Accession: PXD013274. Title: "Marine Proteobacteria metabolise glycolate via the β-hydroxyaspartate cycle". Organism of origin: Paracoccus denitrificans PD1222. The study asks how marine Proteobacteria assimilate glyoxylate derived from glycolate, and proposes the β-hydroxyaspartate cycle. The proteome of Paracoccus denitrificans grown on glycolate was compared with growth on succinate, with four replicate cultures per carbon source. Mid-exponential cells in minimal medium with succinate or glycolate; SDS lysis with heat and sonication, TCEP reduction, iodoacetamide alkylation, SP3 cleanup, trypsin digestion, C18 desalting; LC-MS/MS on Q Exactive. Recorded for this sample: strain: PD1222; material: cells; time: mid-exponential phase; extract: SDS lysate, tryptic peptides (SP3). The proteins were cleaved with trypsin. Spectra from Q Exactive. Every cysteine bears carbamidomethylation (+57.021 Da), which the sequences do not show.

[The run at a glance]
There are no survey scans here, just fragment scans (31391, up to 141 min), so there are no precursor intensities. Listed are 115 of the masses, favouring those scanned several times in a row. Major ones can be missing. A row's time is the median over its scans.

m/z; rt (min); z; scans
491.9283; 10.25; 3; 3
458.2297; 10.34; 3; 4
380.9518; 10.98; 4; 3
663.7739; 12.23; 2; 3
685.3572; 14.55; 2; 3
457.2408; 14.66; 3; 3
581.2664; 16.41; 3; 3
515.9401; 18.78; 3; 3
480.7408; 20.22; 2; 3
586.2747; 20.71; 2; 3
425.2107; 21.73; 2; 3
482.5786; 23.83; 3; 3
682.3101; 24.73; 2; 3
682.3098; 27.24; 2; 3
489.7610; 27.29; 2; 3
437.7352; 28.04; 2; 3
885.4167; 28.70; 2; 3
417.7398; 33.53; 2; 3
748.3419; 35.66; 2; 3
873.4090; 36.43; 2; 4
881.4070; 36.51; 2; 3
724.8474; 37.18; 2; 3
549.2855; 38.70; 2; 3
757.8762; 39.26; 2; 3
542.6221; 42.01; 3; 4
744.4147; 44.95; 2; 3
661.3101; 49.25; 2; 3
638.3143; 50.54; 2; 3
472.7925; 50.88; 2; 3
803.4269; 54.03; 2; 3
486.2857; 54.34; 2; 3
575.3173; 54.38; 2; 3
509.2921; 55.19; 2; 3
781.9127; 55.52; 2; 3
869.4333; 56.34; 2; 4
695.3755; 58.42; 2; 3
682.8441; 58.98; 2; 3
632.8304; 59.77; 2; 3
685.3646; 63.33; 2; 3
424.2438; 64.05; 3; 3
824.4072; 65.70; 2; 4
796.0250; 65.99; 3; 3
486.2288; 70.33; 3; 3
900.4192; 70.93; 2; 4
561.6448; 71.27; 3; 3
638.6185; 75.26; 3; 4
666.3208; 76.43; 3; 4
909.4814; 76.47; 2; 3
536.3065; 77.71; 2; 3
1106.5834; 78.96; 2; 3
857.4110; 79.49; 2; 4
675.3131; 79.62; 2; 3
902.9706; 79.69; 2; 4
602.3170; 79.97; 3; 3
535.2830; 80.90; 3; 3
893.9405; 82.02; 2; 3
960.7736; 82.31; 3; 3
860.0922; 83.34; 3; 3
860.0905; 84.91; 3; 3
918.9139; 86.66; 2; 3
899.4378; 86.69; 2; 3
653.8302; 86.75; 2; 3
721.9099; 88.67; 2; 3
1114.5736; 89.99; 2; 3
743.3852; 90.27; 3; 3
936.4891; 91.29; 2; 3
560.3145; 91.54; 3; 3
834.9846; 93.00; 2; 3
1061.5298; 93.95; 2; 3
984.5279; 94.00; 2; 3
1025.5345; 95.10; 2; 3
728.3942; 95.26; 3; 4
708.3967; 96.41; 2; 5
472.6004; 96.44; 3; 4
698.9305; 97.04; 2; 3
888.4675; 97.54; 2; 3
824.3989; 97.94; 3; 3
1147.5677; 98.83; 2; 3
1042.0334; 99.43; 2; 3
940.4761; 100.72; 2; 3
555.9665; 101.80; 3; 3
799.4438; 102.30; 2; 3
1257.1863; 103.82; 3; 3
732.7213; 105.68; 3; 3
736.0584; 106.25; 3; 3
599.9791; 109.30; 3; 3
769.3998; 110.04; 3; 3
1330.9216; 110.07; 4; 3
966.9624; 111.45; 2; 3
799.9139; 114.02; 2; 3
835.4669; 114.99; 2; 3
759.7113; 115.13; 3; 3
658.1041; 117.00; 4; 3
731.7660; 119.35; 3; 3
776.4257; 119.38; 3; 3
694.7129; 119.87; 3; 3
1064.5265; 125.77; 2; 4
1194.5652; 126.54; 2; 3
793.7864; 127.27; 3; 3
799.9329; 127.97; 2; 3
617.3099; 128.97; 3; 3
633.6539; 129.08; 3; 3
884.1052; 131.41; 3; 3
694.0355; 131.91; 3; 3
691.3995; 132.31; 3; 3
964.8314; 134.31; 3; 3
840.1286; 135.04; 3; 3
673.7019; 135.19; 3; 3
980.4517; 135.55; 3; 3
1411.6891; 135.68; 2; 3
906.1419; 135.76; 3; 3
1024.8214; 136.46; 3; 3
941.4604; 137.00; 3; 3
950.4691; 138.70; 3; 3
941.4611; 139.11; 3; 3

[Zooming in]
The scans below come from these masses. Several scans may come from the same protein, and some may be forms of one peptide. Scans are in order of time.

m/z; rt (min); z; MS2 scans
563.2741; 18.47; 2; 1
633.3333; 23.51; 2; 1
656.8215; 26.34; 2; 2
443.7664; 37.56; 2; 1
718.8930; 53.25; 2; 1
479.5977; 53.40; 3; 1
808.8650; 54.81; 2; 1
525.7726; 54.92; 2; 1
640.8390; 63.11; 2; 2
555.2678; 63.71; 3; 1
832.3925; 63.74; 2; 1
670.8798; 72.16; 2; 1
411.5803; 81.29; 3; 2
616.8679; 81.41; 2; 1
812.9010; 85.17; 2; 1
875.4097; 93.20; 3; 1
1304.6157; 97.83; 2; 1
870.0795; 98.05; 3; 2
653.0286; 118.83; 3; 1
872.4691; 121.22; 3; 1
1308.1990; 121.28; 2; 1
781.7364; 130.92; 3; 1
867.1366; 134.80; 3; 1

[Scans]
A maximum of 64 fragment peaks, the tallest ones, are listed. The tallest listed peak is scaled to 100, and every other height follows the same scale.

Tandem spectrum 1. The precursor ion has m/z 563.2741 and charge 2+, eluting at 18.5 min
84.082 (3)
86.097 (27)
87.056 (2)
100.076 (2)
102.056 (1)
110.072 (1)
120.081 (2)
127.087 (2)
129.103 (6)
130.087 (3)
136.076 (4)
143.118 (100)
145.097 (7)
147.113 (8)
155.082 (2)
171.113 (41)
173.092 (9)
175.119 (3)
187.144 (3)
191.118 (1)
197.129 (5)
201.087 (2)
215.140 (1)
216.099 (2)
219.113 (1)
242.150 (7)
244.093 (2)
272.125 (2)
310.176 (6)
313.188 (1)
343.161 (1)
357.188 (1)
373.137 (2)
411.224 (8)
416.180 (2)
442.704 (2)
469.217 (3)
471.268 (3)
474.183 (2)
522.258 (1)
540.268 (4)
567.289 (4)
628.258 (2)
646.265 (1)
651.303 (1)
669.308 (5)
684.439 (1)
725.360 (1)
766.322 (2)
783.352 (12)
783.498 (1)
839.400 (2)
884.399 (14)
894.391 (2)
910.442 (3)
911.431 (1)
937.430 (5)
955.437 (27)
Peak labels: 84.082 K-NH3 immonium, 86.097 L/I immonium, 87.056 N immonium, 102.056 E immonium, 129.103 y1-H2O, 130.087 y1-NH3, 136.076 Y immonium, 143.118 a2, 145.097 int. AT-CO, 147.113 y1, 155.082 int. AT-H2O, 171.113 b2, 173.092 int. AT, 216.099 int. TN, 242.150 b3, 244.093 int. NE, 310.176 y2, 373.137 int. NEE, 411.224 y3, 416.180 int. ATNE, 442.704 y7^2+, 469.217 y8-H2O^2+, 474.183 int. TNEE, 522.258 y4-H2O, 540.268 y4, 651.303 y5-H2O, 669.308 y5, 766.322 y6-NH3, 783.352 y6, 884.399 y7, 937.430 y8-H2O, 955.437 y8
Interpretation: GIATNEETYK [0.99]

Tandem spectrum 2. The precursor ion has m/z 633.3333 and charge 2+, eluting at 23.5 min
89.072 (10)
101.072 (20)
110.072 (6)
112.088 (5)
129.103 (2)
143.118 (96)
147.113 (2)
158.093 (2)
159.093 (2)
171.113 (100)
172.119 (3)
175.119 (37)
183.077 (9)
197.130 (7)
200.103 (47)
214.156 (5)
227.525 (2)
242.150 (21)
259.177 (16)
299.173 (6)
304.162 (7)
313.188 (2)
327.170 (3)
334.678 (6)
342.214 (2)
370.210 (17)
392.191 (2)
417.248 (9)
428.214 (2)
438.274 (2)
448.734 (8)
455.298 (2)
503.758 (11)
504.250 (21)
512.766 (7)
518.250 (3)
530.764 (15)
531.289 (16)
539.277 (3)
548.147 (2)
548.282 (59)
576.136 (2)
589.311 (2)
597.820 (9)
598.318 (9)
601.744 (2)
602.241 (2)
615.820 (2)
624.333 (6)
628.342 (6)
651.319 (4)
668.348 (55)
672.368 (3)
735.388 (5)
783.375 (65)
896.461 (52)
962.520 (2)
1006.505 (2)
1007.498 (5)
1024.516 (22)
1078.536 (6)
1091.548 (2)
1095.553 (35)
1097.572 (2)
Peak labels: 101.072 Q immonium, 110.072 H immonium, 112.088 R-NH3 immonium, 143.118 a2, 158.093 y1-NH3, 171.113 b2, 172.119 b2 isotope, 175.119 y1, 200.103 int. AQ, 214.156 a3, 242.150 b3, 299.173 int. VAQ, 304.162 y2, 313.188 int. AQI, 334.678 y5^2+, 342.214 a4, 370.210 b4, 392.191 y6^2+, 417.248 y3, 428.214 int. AQID, 448.734 y7^2+, 503.758 y8-H2O^2+, 504.250 y8-NH3^2+, 512.766 y8^2+, 531.289 y4, 539.277 y9-H2O^2+, 548.282 y9^2+, 597.820 y10^2+, 598.318 b6, 624.333 parent-H2O^2+, 651.319 y5-NH3, 668.348 y5, 783.375 y6, 896.461 y7, 1006.505 y8-H2O, 1007.498 y8-NH3, 1024.516 y8, 1078.536 y9-NH3, 1091.548 b10, 1095.553 y9
Interpretation: AVAQIDHNLER [0.99]

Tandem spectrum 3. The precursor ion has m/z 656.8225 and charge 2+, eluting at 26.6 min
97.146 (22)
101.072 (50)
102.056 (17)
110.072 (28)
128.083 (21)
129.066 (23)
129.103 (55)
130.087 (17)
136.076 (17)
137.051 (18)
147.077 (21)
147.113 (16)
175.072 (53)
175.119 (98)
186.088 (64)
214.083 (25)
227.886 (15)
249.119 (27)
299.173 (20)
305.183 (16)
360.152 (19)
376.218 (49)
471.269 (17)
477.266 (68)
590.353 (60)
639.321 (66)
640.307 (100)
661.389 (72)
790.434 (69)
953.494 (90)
Peak labels: 101.072 Q immonium, 102.056 E immonium, 129.103 y1-H2O, 130.087 y1-NH3, 136.076 Y immonium, 147.077 a2, 147.113 y1, 175.072 b2, 186.088 int. GQ, 214.083 b3-H2O, 305.183 y3, 360.152 b4, 376.218 y4, 477.266 y5, 590.353 y6, 661.389 y7, 790.434 y8, 953.494 y9
Interpretation: SSGQYEAITASAK [0.99]

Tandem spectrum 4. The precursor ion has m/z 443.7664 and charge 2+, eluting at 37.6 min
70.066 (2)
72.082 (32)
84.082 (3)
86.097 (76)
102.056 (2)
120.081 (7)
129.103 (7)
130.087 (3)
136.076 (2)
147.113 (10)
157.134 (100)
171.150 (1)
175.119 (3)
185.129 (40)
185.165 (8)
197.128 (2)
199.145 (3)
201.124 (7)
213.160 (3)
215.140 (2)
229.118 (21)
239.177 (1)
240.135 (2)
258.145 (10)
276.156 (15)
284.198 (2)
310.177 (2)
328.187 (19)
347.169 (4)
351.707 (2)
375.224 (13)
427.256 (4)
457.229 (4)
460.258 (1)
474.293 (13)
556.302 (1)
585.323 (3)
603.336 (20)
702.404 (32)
Peak labels: 72.082 V immonium, 84.082 K-NH3 immonium, 86.097 L/I immonium, 102.056 E immonium, 129.103 y1-H2O, 130.087 y1-NH3, 147.113 y1, 157.134 a2, 171.150 int. VV-CO, 185.129 b2, 185.165 int. LV-CO, 199.145 int. VV, 201.124 int. VE-CO, 213.160 int. LV, 229.118 int. VE, 258.145 y2-H2O, 276.156 y2, 284.198 b3, 310.177 int. VEV-H2O, 328.187 int. VEV, 351.707 y6^2+, 375.224 y3, 427.256 int. VEVV, 457.229 int. EVVE, 474.293 y4, 585.323 y5-H2O, 603.336 y5, 702.404 y6
Interpretation: ALVEVVEK [0.99]

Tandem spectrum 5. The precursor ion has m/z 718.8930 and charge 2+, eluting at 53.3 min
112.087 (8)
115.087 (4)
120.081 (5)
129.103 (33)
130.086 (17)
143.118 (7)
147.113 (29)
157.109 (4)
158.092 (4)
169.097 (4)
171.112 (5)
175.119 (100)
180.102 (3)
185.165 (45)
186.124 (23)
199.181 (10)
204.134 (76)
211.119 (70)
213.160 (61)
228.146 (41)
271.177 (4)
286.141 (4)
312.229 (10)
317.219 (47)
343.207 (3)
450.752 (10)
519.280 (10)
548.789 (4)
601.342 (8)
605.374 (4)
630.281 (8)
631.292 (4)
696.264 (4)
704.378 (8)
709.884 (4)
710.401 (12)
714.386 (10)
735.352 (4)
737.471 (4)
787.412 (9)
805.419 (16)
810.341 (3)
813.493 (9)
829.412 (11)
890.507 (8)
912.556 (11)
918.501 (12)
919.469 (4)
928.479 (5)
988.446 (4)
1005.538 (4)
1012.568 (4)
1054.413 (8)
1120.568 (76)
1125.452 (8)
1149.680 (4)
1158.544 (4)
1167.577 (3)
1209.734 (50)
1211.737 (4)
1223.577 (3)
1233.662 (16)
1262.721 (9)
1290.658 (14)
Peak labels: 112.087 R-NH3 immonium, 129.103 y1-H2O, 130.086 y1-NH3, 147.113 y1, 186.124 y2-H2O, 204.134 y2, 286.141 int. DLG, 317.219 y3, 450.752 b8-H2O^2+, 519.280 y5, 704.378 b6, 709.884 parent-H2O^2+, 787.412 b7-H2O, 805.419 b7, 918.501 b8, 1005.538 b9, 1120.568 b10, 1167.577 y11, 1233.662 b11, 1290.658 b12
Interpretation: RITTTMTLSDLGK [0.99]

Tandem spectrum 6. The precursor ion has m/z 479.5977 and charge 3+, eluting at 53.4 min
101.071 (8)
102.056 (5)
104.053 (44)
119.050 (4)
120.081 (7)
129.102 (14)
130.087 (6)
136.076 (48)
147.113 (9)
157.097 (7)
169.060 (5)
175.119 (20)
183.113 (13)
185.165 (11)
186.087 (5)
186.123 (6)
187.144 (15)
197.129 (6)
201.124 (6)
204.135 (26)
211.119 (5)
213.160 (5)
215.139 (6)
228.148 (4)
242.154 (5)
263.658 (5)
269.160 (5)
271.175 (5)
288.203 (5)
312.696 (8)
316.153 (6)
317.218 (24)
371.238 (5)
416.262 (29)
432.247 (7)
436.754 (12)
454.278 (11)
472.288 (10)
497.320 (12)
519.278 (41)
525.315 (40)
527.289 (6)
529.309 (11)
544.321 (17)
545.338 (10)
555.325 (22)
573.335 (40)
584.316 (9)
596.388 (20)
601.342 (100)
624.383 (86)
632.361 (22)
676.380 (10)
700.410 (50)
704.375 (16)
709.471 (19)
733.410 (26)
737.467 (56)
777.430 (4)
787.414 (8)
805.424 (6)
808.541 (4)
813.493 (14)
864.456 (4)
Same neutral mass as scan 5, in a different charge state and at about the same time. The peaks in common include scan 5's b6, b7, y1, y2, y3 and y5.
Peak labels: 104.053 M immonium, 129.102 y1-H2O, 130.087 y1-NH3, 147.113 y1, 186.123 b3^2+, 204.135 y2, 316.153 int. LSD, 317.218 y3, 371.238 b3, 432.247 y4, 454.278 b4-H2O, 472.288 b4, 519.278 y5, 545.338 a5, 555.325 b5-H2O, 573.335 b5, 632.361 y6, 676.380 a6, 704.375 b6, 733.410 y7, 777.430 a7, 787.414 b7-H2O, 805.424 b7, 864.456 y8
Interpretation: RITTTMTLSDLGK [0.99]
Probably mixed in: ARPSIVIVGQGAIR (3+), giving 175.119 y1, 288.203 y2, 416.262 y4, 525.315 b5, 544.321 y5, 601.342 y6, 624.383 b6, 700.410 y7, 737.467 b7, 813.493 y8

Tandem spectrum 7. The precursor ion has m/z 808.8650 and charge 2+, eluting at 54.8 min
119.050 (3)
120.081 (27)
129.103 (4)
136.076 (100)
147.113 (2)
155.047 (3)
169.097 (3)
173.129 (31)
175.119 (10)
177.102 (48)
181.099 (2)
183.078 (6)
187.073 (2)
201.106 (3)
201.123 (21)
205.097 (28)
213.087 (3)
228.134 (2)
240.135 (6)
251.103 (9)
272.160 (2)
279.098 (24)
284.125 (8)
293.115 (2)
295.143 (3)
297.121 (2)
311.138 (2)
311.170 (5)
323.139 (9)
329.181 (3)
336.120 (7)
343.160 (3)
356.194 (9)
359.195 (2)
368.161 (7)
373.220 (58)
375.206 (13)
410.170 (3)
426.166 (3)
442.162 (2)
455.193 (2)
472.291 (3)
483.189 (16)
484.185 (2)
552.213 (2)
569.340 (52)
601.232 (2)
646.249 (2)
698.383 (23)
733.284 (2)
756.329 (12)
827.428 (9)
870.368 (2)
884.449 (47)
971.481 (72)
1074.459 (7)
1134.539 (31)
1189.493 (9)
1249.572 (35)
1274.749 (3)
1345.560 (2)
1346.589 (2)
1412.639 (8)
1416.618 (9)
Peak labels: 120.081 F immonium, 136.076 Y immonium, 175.119 y1, 177.102 a2, 187.073 int. GE, 205.097 b2, 251.103 int. YS, 279.098 int. YD, 311.138 int. FY, 356.194 y3-NH3, 368.161 b3, 373.220 y3, 426.166 int. FYD, 442.162 int. YDY, 455.193 a4, 472.291 y4, 483.189 b4, 569.340 y5, 646.249 b5, 698.383 y6, 733.284 b6, 827.428 y7, 884.449 y8, 971.481 y9, 1134.539 y10, 1249.572 y11, 1412.639 y12
Interpretation: GFYDYSGEEPVPTR [0.99]

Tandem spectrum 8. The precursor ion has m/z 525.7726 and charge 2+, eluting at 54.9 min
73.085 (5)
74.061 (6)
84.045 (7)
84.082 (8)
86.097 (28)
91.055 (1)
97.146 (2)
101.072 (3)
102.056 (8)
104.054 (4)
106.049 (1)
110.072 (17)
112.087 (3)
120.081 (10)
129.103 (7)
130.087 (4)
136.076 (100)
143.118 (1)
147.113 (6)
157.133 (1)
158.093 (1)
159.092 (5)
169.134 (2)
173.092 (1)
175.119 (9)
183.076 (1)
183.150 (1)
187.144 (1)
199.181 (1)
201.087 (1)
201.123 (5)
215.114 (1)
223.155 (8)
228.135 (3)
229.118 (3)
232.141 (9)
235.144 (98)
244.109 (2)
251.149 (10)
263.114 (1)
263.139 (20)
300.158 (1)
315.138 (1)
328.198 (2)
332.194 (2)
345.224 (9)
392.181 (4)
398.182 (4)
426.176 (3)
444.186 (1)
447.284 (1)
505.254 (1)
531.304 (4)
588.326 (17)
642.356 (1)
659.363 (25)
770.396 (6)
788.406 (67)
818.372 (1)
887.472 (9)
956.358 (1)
Peak labels: 84.045 E-H2O immonium, 86.097 L/I immonium, 102.056 E immonium, 112.087 R-NH3 immonium, 136.076 Y immonium, 158.093 y1-NH3, 159.092 W immonium, 173.092 int. EA-CO, 175.119 y1, 183.076 int. EA-H2O, 201.087 int. EA, 201.123 int. VE-CO, 215.114 y2-NH3, 229.118 int. VE, 232.141 y2, 235.144 a2, 244.109 int. GW, 263.139 b2, 300.158 int. VEA, 328.198 y3-NH3, 345.224 y3, 392.181 b3, 444.186 int. EAGW, 531.304 y4, 588.326 y5, 659.363 y6, 770.396 y7-H2O, 788.406 y7, 887.472 y8
Interpretation: YVEAGWLGR [0.99]

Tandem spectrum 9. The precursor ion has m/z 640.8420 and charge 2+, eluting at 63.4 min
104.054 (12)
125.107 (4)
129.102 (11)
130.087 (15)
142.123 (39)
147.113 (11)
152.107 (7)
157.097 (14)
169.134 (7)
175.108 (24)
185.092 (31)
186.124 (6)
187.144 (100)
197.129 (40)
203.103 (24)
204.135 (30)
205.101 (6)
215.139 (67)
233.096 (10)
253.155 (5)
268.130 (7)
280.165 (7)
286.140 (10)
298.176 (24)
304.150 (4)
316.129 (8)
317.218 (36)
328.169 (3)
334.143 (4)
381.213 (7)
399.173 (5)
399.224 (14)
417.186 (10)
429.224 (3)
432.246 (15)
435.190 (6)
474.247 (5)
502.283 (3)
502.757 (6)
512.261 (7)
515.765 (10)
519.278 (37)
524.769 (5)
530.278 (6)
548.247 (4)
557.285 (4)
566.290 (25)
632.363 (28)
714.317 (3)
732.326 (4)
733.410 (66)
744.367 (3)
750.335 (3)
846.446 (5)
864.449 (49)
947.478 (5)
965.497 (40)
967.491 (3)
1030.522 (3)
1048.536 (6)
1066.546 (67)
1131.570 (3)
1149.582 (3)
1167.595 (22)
Against scan 6, the neutral mass is about 156.10 Da lighter. The peaks in common include scan 6's y1, y2, y3, y4, y5, y6, y7 and y8. Moved by the same mass: scan 6's b3 to 215.139 (b2 here).
Peak labels: 104.054 M immonium, 129.102 y1-H2O, 130.087 y1-NH3, 147.113 y1, 175.108 int. TT-CO, 185.092 int. TT-H2O, 186.124 y2-H2O, 187.144 a2, 197.129 b2-H2O, 203.103 int. TT, 204.135 y2, 205.101 int. TM-CO, 215.139 b2, 233.096 int. TM, 286.140 int. DLG, 298.176 b3-H2O, 304.150 int. TTT, 317.218 y3, 334.143 int. TTM, 399.224 b4-H2O, 432.246 y4, 435.190 int. TTTM, 474.247 y9-H2O^2+, 519.278 y5, 524.769 y10-H2O^2+, 632.363 y6, 733.410 y7, 846.446 y8-H2O, 864.449 y8, 965.497 y9, 1048.536 y10-H2O, 1066.546 y10, 1149.582 y11-H2O, 1167.595 y11
Interpretation: ITTTMTLSDLGK [0.99]

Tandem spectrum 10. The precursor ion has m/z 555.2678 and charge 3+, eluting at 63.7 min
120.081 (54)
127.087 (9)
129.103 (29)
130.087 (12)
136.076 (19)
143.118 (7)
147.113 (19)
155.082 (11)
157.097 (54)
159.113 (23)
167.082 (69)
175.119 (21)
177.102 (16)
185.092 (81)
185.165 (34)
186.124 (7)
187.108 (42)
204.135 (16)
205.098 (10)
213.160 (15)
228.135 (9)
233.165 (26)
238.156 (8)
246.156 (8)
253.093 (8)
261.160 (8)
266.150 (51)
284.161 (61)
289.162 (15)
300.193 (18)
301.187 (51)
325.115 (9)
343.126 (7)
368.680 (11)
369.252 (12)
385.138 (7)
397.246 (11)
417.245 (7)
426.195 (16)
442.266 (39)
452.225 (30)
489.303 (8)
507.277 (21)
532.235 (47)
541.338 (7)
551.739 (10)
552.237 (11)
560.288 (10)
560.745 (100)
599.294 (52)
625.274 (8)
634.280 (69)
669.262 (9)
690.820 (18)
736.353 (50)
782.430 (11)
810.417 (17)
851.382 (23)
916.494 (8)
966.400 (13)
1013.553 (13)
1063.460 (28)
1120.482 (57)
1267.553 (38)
Peak labels: 120.081 F immonium, 127.087 int. GP-CO, 136.076 Y immonium, 155.082 int. GP, 157.097 a2, 159.113 int. SV-CO, 167.082 b2-H2O, 175.119 y1, 177.102 int. FG-CO, 185.092 b2, 185.165 int. VI-CO, 187.108 int. SV, 205.098 int. FG, 213.160 int. VI, 233.165 int. IF-CO, 253.093 int. DH, 261.160 int. IF, 266.150 b3-H2O, 284.161 b3, 289.162 y2, 300.193 int. SVI, 368.680 y5^2+, 369.252 a4, 385.138 int. GPDD, 397.246 b4, 426.195 y6^2+, 452.225 y3, 532.235 y8^2+, 551.739 y9-H2O^2+, 552.237 y9-NH3^2+, 560.745 y9^2+, 599.294 y4, 625.274 y10-H2O^2+, 634.280 y10^2+, 690.820 y11^2+, 736.353 y5, 851.382 y6, 966.400 y7, 1063.460 y8, 1120.482 y9, 1267.553 y10
Interpretation: PSVIFGPDDHFYNR [0.99]

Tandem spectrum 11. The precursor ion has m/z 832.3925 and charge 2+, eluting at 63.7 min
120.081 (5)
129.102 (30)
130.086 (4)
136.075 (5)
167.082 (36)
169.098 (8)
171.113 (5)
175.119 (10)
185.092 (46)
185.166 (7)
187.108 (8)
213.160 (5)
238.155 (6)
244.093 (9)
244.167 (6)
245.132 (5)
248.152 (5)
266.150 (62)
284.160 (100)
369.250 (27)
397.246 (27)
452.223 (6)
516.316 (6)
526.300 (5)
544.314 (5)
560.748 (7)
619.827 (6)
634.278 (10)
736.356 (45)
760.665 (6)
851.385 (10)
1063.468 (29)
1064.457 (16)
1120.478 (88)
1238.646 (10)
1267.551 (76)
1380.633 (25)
The same neutral mass as scan 10, at another charge and at about the same time. The peaks in common include that scan's y3, y5, y6, y8, y9, y9^2+, y10 and y10^2+.
Peak labels: 120.081 F immonium, 136.075 Y immonium, 167.082 b2-H2O, 169.098 int. SV-H2O, 175.119 y1, 185.092 b2, 185.166 int. VI-CO, 187.108 int. SV, 213.160 int. VI, 266.150 b3-H2O, 284.160 b3, 369.250 a4, 397.246 b4, 452.223 y3, 516.316 a5, 526.300 b5-H2O, 544.314 b5, 560.748 y9^2+, 634.278 y10^2+, 736.356 y5, 851.385 y6, 1063.468 y8, 1120.478 y9, 1267.551 y10, 1380.633 y11
Interpretation: PSVIFGPDDHFYNR [0.90]

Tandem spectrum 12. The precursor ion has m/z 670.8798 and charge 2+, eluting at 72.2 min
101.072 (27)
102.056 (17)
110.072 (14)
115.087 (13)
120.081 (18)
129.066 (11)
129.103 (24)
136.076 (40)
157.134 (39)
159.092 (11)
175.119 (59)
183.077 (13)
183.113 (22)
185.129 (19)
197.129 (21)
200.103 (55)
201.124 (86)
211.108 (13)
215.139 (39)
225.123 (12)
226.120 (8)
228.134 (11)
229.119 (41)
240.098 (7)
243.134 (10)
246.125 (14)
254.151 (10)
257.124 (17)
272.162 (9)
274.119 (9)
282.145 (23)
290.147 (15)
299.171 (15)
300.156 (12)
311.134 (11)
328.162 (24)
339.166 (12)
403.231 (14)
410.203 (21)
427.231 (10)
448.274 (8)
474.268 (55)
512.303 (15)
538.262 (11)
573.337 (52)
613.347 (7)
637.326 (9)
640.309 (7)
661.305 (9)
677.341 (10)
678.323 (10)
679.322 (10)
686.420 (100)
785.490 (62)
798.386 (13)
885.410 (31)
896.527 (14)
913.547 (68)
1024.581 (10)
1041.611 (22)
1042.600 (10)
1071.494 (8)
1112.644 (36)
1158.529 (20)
Peak labels: 101.072 Q immonium, 102.056 a1, 157.134 int. AI-CO, 175.119 y1, 185.129 int. AI, 200.103 int. AQ, 201.124 a2, 211.108 b2-H2O, 228.134 int. QV, 229.119 b2, 257.124 int. QQ, 272.162 a3, 282.145 b3-H2O, 290.147 y2, 299.171 int. VAQ, 300.156 b3, 328.162 int. AQQ, 403.231 y3, 410.203 b4-H2O, 427.231 int. VAQQ, 448.274 y8-H2O^2+, 474.268 y4, 512.303 y9-H2O^2+, 538.262 b5-H2O, 573.337 y5, 637.326 b6-H2O, 686.420 y6, 785.490 y7, 896.527 y8-NH3, 913.547 y8, 1024.581 y9-NH3, 1041.611 y9, 1112.644 y10
Interpretation: EVAQQVLVAIDR [0.99]

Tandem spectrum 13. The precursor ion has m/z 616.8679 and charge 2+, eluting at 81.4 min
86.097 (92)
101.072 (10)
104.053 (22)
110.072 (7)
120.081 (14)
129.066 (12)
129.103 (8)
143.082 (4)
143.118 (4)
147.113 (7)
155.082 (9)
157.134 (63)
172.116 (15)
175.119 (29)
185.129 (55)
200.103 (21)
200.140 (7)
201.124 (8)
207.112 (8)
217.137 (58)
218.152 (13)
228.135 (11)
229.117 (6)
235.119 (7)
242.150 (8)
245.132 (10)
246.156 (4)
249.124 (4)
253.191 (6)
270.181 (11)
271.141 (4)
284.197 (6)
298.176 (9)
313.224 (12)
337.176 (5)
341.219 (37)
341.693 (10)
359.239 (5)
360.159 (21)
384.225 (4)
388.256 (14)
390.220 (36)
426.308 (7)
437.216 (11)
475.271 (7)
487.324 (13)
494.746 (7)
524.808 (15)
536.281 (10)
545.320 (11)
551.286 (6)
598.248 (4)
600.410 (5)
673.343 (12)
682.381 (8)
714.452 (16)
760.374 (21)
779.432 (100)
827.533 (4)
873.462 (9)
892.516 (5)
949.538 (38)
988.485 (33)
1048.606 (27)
Peak labels: 86.097 L/I immonium, 110.072 H immonium, 157.134 a2, 175.119 y1, 185.129 b2, 235.119 int. PH, 246.156 y2, 270.181 int. IVG, 284.197 b3, 313.224 a4, 341.219 b4, 341.693 y5^2+, 359.239 y3, 390.220 y6^2+, 475.271 y8^2+, 524.808 y9^2+, 545.320 y4, 682.381 y5, 779.432 y6, 892.516 y7, 949.538 y8, 1048.606 y9
Interpretation: AIVGLPHWLAR [0.99]
Probably mixed in: MIDLSHVFDR (2+), giving 245.132 b2, 360.159 b3, 437.216 y3, 536.281 y4, 673.343 y5, 760.374 y6, 873.462 y7, 988.485 y8

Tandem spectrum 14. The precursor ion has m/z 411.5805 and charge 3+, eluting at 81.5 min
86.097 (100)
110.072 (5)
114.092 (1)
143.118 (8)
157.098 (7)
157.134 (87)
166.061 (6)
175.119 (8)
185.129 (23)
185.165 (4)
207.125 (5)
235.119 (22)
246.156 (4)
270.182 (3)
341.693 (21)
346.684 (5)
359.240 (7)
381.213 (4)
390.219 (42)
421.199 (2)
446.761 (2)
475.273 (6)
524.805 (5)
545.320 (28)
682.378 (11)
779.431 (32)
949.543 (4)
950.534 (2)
Same neutral mass as scan 13, at another charge and at about the same time. Recurring here: that scan's y4, y5, y5^2+, y6, y6^2+, y8, y8^2+ and y9^2+.
Peak labels: 86.097 L/I immonium, 110.072 H immonium, 157.098 int. VG, 157.134 a2, 175.119 y1, 185.129 b2, 207.125 int. PH-CO, 235.119 int. PH, 246.156 y2, 270.182 int. IVG, 341.693 y5^2+, 359.240 y3, 390.219 y6^2+, 421.199 int. PHW, 446.761 y7^2+, 475.273 y8^2+, 524.805 y9^2+, 545.320 y4, 682.378 y5, 779.431 y6, 949.543 y8
Interpretation: AIVGLPHWLAR [0.99]

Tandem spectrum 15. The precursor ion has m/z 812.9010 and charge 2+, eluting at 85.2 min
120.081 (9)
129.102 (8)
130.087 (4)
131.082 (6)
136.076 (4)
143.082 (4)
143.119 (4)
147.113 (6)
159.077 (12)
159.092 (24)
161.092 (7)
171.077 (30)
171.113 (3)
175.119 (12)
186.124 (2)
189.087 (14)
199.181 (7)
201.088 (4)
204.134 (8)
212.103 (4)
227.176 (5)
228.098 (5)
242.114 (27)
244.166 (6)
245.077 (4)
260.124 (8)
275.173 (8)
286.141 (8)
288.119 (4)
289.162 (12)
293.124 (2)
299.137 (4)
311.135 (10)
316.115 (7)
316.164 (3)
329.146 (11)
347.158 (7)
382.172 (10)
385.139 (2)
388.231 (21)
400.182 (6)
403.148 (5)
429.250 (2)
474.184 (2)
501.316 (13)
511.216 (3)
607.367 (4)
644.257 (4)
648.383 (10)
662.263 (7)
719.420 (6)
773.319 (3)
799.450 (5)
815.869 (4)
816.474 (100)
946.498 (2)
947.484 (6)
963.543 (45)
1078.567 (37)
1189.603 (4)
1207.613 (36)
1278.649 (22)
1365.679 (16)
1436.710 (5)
Peak labels: 120.081 F immonium, 131.082 int. SA-CO, 159.077 int. SA, 161.092 a2, 171.077 b2-H2O, 175.119 y1, 189.087 b2, 201.088 int. AE, 242.114 b3-H2O, 245.077 int. ED, 260.124 b3, 288.119 int. SAE, 289.162 y2, 316.115 int. AED, 316.164 int. FPA, 329.146 b4-H2O, 347.158 b4, 388.231 y3, 400.182 b5-H2O, 403.148 int. SAED, 429.250 int. PAFI, 501.316 y4, 644.257 b7-H2O, 648.383 y5, 662.263 b7, 719.420 y6, 799.450 y7-NH3, 816.474 y7, 963.543 y8, 1078.567 y9, 1189.603 y10-H2O, 1207.613 y10, 1278.649 y11, 1365.679 y12, 1436.710 y13
Interpretation: TSASAEDFPAFIVNR [0.99]

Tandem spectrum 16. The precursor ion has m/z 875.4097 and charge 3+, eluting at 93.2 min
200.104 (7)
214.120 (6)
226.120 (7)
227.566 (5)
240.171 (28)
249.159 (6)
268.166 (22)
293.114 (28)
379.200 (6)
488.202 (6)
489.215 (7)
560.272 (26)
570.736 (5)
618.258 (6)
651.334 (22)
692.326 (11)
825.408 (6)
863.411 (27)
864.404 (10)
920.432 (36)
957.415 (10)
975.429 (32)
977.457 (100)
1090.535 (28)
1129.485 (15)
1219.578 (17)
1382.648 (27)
Peak labels: 200.104 int. AQ, 214.120 b3, 226.120 int. QP, 268.166 int. PGI, 293.114 int. YE, 489.215 b6, 560.272 int. PGIYE, 618.258 b7, 651.334 y5, 825.408 y15^2+, 863.411 y7, 920.432 y8, 957.415 b11-H2O, 975.429 b11, 977.457 y9, 1090.535 y10, 1129.485 b13, 1219.578 y11, 1382.648 y12
Interpretation: AAAM[+15.9949]GAEGTAQPGIYELGGPDMLTMR [0.90]

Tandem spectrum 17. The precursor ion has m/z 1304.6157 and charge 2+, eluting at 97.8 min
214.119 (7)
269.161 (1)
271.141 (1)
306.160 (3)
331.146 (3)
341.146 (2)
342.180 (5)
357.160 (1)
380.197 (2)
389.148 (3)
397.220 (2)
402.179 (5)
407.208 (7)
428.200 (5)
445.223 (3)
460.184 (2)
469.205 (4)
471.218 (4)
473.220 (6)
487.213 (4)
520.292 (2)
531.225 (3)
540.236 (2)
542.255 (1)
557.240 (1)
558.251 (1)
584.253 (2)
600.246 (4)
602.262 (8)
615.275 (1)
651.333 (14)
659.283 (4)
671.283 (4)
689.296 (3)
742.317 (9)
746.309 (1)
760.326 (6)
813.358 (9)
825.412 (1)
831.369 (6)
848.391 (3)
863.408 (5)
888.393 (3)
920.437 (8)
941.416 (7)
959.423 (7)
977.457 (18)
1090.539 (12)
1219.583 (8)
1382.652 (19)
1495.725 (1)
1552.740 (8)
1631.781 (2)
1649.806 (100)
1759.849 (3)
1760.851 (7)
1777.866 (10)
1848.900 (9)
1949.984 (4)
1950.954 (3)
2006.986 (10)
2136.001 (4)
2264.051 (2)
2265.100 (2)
Against scan 16, the neutral mass is about 15.99 Da lighter. Recurring here: that scan's y5, y7, y8, y9, y10, y11, y12 and y15^2+. Moved by the same mass: that scan's b6 to 473.220, b7 to 602.262, b11 to 959.423.
Peak labels: 214.119 b3, 306.160 y2, 331.146 int. AAMG, 389.148 int. MGAE, 402.179 b5, 407.208 y3, 445.223 a6, 473.220 b6, 520.292 y4, 584.253 b7-H2O, 602.262 b7, 651.333 y5, 659.283 b8, 689.296 int. PDMLTM, 742.317 b9-H2O, 760.326 b9, 813.358 b10-H2O, 825.412 y15^2+, 831.369 b10, 863.408 y7, 920.437 y8, 941.416 b11-H2O, 959.423 b11, 977.457 y9, 1090.539 y10, 1219.583 y11, 1382.652 y12, 1495.725 y13, 1552.740 y14, 1631.781 b17, 1649.806 y15, 1759.849 y16-H2O, 1760.851 y16-NH3, 1777.866 y16, 1848.900 y17, 2006.986 y19, 2136.001 y20, 2264.051 y22
Interpretation: AAAMGAEGTAQPGIYELGGPDMLTMR [0.99]

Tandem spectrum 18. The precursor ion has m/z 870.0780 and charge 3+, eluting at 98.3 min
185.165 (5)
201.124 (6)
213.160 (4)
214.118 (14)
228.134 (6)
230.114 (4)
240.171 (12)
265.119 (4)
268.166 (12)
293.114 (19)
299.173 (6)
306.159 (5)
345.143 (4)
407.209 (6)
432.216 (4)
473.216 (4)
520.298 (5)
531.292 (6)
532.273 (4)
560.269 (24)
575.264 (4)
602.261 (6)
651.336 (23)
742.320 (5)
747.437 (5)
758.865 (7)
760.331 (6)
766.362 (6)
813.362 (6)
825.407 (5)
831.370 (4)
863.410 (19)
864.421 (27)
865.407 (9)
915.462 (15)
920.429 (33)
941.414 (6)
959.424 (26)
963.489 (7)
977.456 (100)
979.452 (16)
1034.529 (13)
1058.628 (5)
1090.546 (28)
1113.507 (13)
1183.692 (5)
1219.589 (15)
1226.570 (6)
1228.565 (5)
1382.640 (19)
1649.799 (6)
Same neutral mass as scan 17, in a different charge state and at about the same time. Shared peaks include scan 17's y7, y8, y9, y10, y11, y12, y15 and y15^2+.
Peak labels: 214.118 b3, 228.134 int. LGG, 230.114 int. GTA, 265.119 int. YE-CO, 268.166 int. PGI, 293.114 int. YE, 306.159 y2, 407.209 y3, 432.216 y7^2+, 473.216 b6, 520.298 y4, 560.269 int. PGIYE, 602.261 b7, 651.336 y5, 742.320 b9-H2O, 760.331 b9, 766.362 y6, 813.362 b10-H2O, 825.407 y15^2+, 831.370 b10, 863.410 y7, 920.429 y8, 941.414 b11-H2O, 959.424 b11, 977.456 y9, 1090.546 y10, 1113.507 b13, 1219.589 y11, 1226.570 b14, 1382.640 y12, 1649.799 y15
Interpretation: AAAMGAEGTAQPGIYELGGPDMLTMR [0.99]

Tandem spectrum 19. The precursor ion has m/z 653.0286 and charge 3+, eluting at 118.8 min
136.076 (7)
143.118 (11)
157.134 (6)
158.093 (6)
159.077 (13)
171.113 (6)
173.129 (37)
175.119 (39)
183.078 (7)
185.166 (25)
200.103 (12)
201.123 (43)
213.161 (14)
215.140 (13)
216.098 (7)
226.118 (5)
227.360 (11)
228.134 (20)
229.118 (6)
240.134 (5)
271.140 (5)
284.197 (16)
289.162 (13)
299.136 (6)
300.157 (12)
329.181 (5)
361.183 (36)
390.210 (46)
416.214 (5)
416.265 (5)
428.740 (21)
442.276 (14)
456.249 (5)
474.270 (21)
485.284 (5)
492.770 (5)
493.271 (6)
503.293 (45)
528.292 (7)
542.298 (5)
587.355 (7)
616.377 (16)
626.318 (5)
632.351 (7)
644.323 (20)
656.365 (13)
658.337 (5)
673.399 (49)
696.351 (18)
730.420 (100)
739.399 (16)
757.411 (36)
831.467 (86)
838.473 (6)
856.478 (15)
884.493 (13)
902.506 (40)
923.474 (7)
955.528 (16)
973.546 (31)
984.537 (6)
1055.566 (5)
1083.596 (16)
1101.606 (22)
Peak labels: 143.118 int. GL-CO, 158.093 y1-NH3, 159.077 int. TG, 171.113 int. GL, 173.129 a2, 175.119 y1, 185.166 int. LV-CO, 200.103 int. QA, 201.123 b2, 213.161 int. LV, 215.140 int. LT, 216.098 int. TN, 228.134 int. VQ, 229.118 int. LD, 240.134 b3-H2O, 271.140 int. QAA, 284.197 int. GLL, 289.162 y2, 300.157 int. ALD, 329.181 int. LTN, 390.210 y3, 416.214 b5, 456.249 int. DLVQ, 485.284 y4-H2O, 503.293 y4, 542.298 y11-H2O^2+, 616.377 y5, 626.318 b7-H2O, 644.323 b7, 673.399 y6, 730.420 y7, 739.399 b8-H2O, 757.411 b8, 831.467 y8, 838.473 b9-H2O, 856.478 b9, 884.493 y9-H2O, 902.506 y9, 955.528 y10-H2O, 973.546 y10, 984.537 b10, 1055.566 b11, 1083.596 y11-H2O, 1101.606 y11
Interpretation: VTGSALDLVQAATGGLLTNR [0.99]

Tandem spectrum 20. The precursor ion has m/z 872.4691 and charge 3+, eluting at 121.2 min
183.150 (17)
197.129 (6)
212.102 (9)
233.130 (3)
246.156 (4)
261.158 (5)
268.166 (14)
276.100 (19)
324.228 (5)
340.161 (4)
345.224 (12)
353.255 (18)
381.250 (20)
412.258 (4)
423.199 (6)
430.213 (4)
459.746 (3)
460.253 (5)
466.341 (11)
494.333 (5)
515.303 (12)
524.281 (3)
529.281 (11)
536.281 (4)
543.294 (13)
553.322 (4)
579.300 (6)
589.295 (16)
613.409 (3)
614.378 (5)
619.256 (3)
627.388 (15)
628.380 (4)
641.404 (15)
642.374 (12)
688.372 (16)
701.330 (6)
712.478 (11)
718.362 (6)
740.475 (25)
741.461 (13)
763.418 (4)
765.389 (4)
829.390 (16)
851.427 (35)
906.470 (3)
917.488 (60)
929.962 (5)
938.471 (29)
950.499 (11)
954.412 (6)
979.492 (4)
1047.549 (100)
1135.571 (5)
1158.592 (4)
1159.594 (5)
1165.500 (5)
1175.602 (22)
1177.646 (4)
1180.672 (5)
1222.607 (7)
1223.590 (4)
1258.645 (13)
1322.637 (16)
Peak labels: 197.129 int. VP, 246.156 y2, 261.158 int. LF, 268.166 b3, 276.100 int. M[+15.9949]Q, 324.228 int. PIL, 340.161 int. PGAN, 345.224 y3, 353.255 a4, 381.250 b4, 460.253 y4, 466.341 a5, 494.333 b5, 524.281 y9^2+, 579.300 y10-H2O^2+, 589.295 y5, 613.409 a6, 641.404 b6, 688.372 y6, 712.478 a7, 718.362 y12^2+, 740.475 b7, 851.427 y7, 906.470 y17-CH4SO^2+, 929.962 y17-NH3^2+, 938.471 y17^2+, 950.499 y8, 979.492 y18-NH3^2+, 1047.549 y9, 1158.592 y10-NH3, 1159.594 y10-NH3 isotope, 1175.602 y10, 1180.672 b12, 1258.645 y11-CH4SO, 1322.637 y11
Interpretation: LGPILFVPGANTLM[+15.9949]QPVYVEDVAR [0.99]
Probably mixed in: MMENLSTFPNPMSSMPGFEALQR (3+), giving 619.256 b5, 917.488 y8, 954.412 b8, 1165.500 b10

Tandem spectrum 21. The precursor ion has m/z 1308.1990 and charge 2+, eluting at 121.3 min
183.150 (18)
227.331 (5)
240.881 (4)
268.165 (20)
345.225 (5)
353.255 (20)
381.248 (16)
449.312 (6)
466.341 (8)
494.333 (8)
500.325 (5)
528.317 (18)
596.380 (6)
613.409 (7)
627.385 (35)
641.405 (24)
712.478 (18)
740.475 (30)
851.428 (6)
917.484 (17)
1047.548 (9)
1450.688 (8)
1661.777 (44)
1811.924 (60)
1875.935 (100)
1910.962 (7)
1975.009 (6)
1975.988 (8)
Same neutral mass as scan 20, at another charge and at about the same time. Shared peaks include that scan's b3, b4, b5, b6, b7, y3, y7 and y9.
Peak labels: 268.165 b3, 345.225 y3, 353.255 a4, 381.248 b4, 466.341 a5, 494.333 b5, 613.409 a6, 641.405 b6, 712.478 a7, 740.475 b7, 851.428 y7, 1047.548 y9, 1811.924 y17-CH4SO, 1875.935 y17, 1975.009 y18
Interpretation: LGPILFVPGANTLM[+15.9949]QPVYVEDVAR [0.90]

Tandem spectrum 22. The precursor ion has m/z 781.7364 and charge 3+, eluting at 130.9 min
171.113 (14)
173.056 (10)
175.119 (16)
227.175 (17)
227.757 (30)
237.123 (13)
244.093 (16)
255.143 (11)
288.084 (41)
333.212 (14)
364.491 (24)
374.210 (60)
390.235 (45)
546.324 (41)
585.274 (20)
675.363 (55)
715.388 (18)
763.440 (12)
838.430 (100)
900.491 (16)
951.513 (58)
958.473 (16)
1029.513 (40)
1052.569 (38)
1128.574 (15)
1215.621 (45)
Peak labels: 171.113 int. AV, 227.175 b2, 244.093 int. NE, 333.212 y3, 374.210 b3, 390.235 y4, 546.324 y6, 585.274 int. PMINE, 675.363 y7, 715.388 b6, 838.430 y8, 951.513 y9, 958.473 b8, 1029.513 b9, 1052.569 y10, 1128.574 b10, 1215.621 y11
Interpretation: ILM[+15.9949]PMINEAVYTLYEGVGSVK [0.95]

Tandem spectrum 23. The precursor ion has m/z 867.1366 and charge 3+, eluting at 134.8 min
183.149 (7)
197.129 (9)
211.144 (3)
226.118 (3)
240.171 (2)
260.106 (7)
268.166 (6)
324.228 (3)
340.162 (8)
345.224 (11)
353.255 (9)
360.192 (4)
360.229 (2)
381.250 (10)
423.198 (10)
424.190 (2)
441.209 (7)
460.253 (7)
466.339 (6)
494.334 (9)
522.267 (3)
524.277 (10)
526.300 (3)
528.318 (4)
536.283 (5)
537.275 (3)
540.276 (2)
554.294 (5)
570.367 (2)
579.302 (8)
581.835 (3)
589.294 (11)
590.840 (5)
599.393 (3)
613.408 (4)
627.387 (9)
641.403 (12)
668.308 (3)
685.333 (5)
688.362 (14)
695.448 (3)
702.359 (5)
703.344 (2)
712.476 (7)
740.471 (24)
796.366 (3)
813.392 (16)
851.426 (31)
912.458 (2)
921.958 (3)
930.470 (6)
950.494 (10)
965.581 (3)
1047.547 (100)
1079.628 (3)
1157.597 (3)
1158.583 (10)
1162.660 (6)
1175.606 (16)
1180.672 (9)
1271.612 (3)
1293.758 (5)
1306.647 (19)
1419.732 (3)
Against scan 21, this peptide measures about 16.00 Da lighter. Recurring here: scan 21's b3, b4, b5, b6, b7, y3, y7 and y9.
Peak labels: 183.149 int. PI-CO, 197.129 int. VP, 211.144 int. PI, 226.118 int. QP, 240.171 a3, 260.106 int. MQ, 268.166 b3, 324.228 int. PIL, 340.162 int. PGAN, 345.224 y3, 353.255 a4, 360.192 int. PVY, 360.229 int. LFV, 381.250 b4, 441.209 int. PGANT, 460.253 y4, 466.339 a5, 494.334 b5, 524.277 y9^2+, 554.294 int. PGANTL, 570.367 int. PILFV, 579.302 y10-H2O^2+, 589.294 y5, 613.408 a6, 641.403 b6, 688.362 y6, 712.476 a7, 740.471 b7, 851.426 y7, 921.958 y17-NH3^2+, 930.470 y17^2+, 950.494 y8, 965.581 b10, 1047.547 y9, 1079.628 b11, 1157.597 y10-H2O, 1158.583 y10-NH3, 1162.660 b12-H2O, 1175.606 y10, 1180.672 b12, 1293.758 b13, 1306.647 y11, 1419.732 y12
Interpretation: LGPILFVPGANTLMQPVYVEDVAR [0.99]

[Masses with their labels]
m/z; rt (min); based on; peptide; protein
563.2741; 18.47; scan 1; GIATNEETYK; 3-hydroxyacyl-CoA dehydrogenase (A1B545)
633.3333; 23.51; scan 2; AVAQIDHNLER; 3-hydroxyacyl-CoA dehydrogenase (A1B545)
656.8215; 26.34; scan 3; SSGQYEAITASAK; NAD-dependent epimerase/dehydratase (A1AZB0)
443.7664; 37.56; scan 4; ALVEVVEK; 3-hydroxyacyl-CoA dehydrogenase (A1B545)
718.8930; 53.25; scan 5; RITTTMTLSDLGK; 3-hydroxyacyl-CoA dehydrogenase (A1B545)
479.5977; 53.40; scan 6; RITTTMTLSDLGK; 3-hydroxyacyl-CoA dehydrogenase (A1B545)
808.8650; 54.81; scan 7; GFYDYSGEEPVPTR; 3-hydroxyacyl-CoA dehydrogenase (A1B545)
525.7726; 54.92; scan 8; YVEAGWLGR; 3-hydroxyacyl-CoA dehydrogenase (A1B545)
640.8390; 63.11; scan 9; ITTTMTLSDLGK; 3-hydroxyacyl-CoA dehydrogenase (A1B545)
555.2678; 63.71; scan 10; PSVIFGPDDHFYNR; NAD-dependent epimerase/dehydratase (A1AZB0)
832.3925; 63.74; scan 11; PSVIFGPDDHFYNR; NAD-dependent epimerase/dehydratase (A1AZB0)
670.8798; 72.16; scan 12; EVAQQVLVAIDR; NAD-dependent epimerase/dehydratase (A1AZB0)
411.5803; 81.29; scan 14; AIVGLPHWLAR; NAD-dependent epimerase/dehydratase (A1AZB0)
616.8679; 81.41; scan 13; AIVGLPHWLAR; NAD-dependent epimerase/dehydratase (A1AZB0)
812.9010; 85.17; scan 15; TSASAEDFPAFIVNR; 3-hydroxyacyl-CoA dehydrogenase (A1B545)
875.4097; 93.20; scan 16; AAAM[+15.9949]GAEGTAQPGIYELGGPDMLTMR; NAD-dependent epimerase/dehydratase (A1AZB0)
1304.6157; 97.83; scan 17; AAAMGAEGTAQPGIYELGGPDMLTMR; NAD-dependent epimerase/dehydratase (A1AZB0)
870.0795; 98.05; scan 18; AAAMGAEGTAQPGIYELGGPDMLTMR; NAD-dependent epimerase/dehydratase (A1AZB0)
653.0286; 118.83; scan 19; VTGSALDLVQAATGGLLTNR; NAD-dependent epimerase/dehydratase (A1AZB0)
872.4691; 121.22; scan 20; LGPILFVPGANTLM[+15.9949]QPVYVEDVAR; NAD-dependent epimerase/dehydratase (A1AZB0)
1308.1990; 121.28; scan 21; LGPILFVPGANTLM[+15.9949]QPVYVEDVAR; NAD-dependent epimerase/dehydratase (A1AZB0)
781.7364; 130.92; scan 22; ILM[+15.9949]PMINEAVYTLYEGVGSVK; 3-hydroxyacyl-CoA dehydrogenase (A1B545)
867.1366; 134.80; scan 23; LGPILFVPGANTLMQPVYVEDVAR; NAD-dependent epimerase/dehydratase (A1AZB0)

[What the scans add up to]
- Scans 1, 2, 4, 5, 6, 7, 8, 9, 15 and 22: 9 peptides of 3-hydroxyacyl-CoA dehydrogenase (Pden_2552, A1B545). These scans cover residues 42-52, 70-82, 156-173, 177-212, 265-273 and 278-291 of its 291 residues.
- Scans 3, 10, 11, 12, 13, 14, 16, 17, 18, 19, 20, 21 and 23: 7 peptides of NAD-dependent epimerase/dehydratase (Pden_0492, A1AZB0). These scans cover residues 153-166, 173-234, 237-267 and 313-325 of its 330 residues.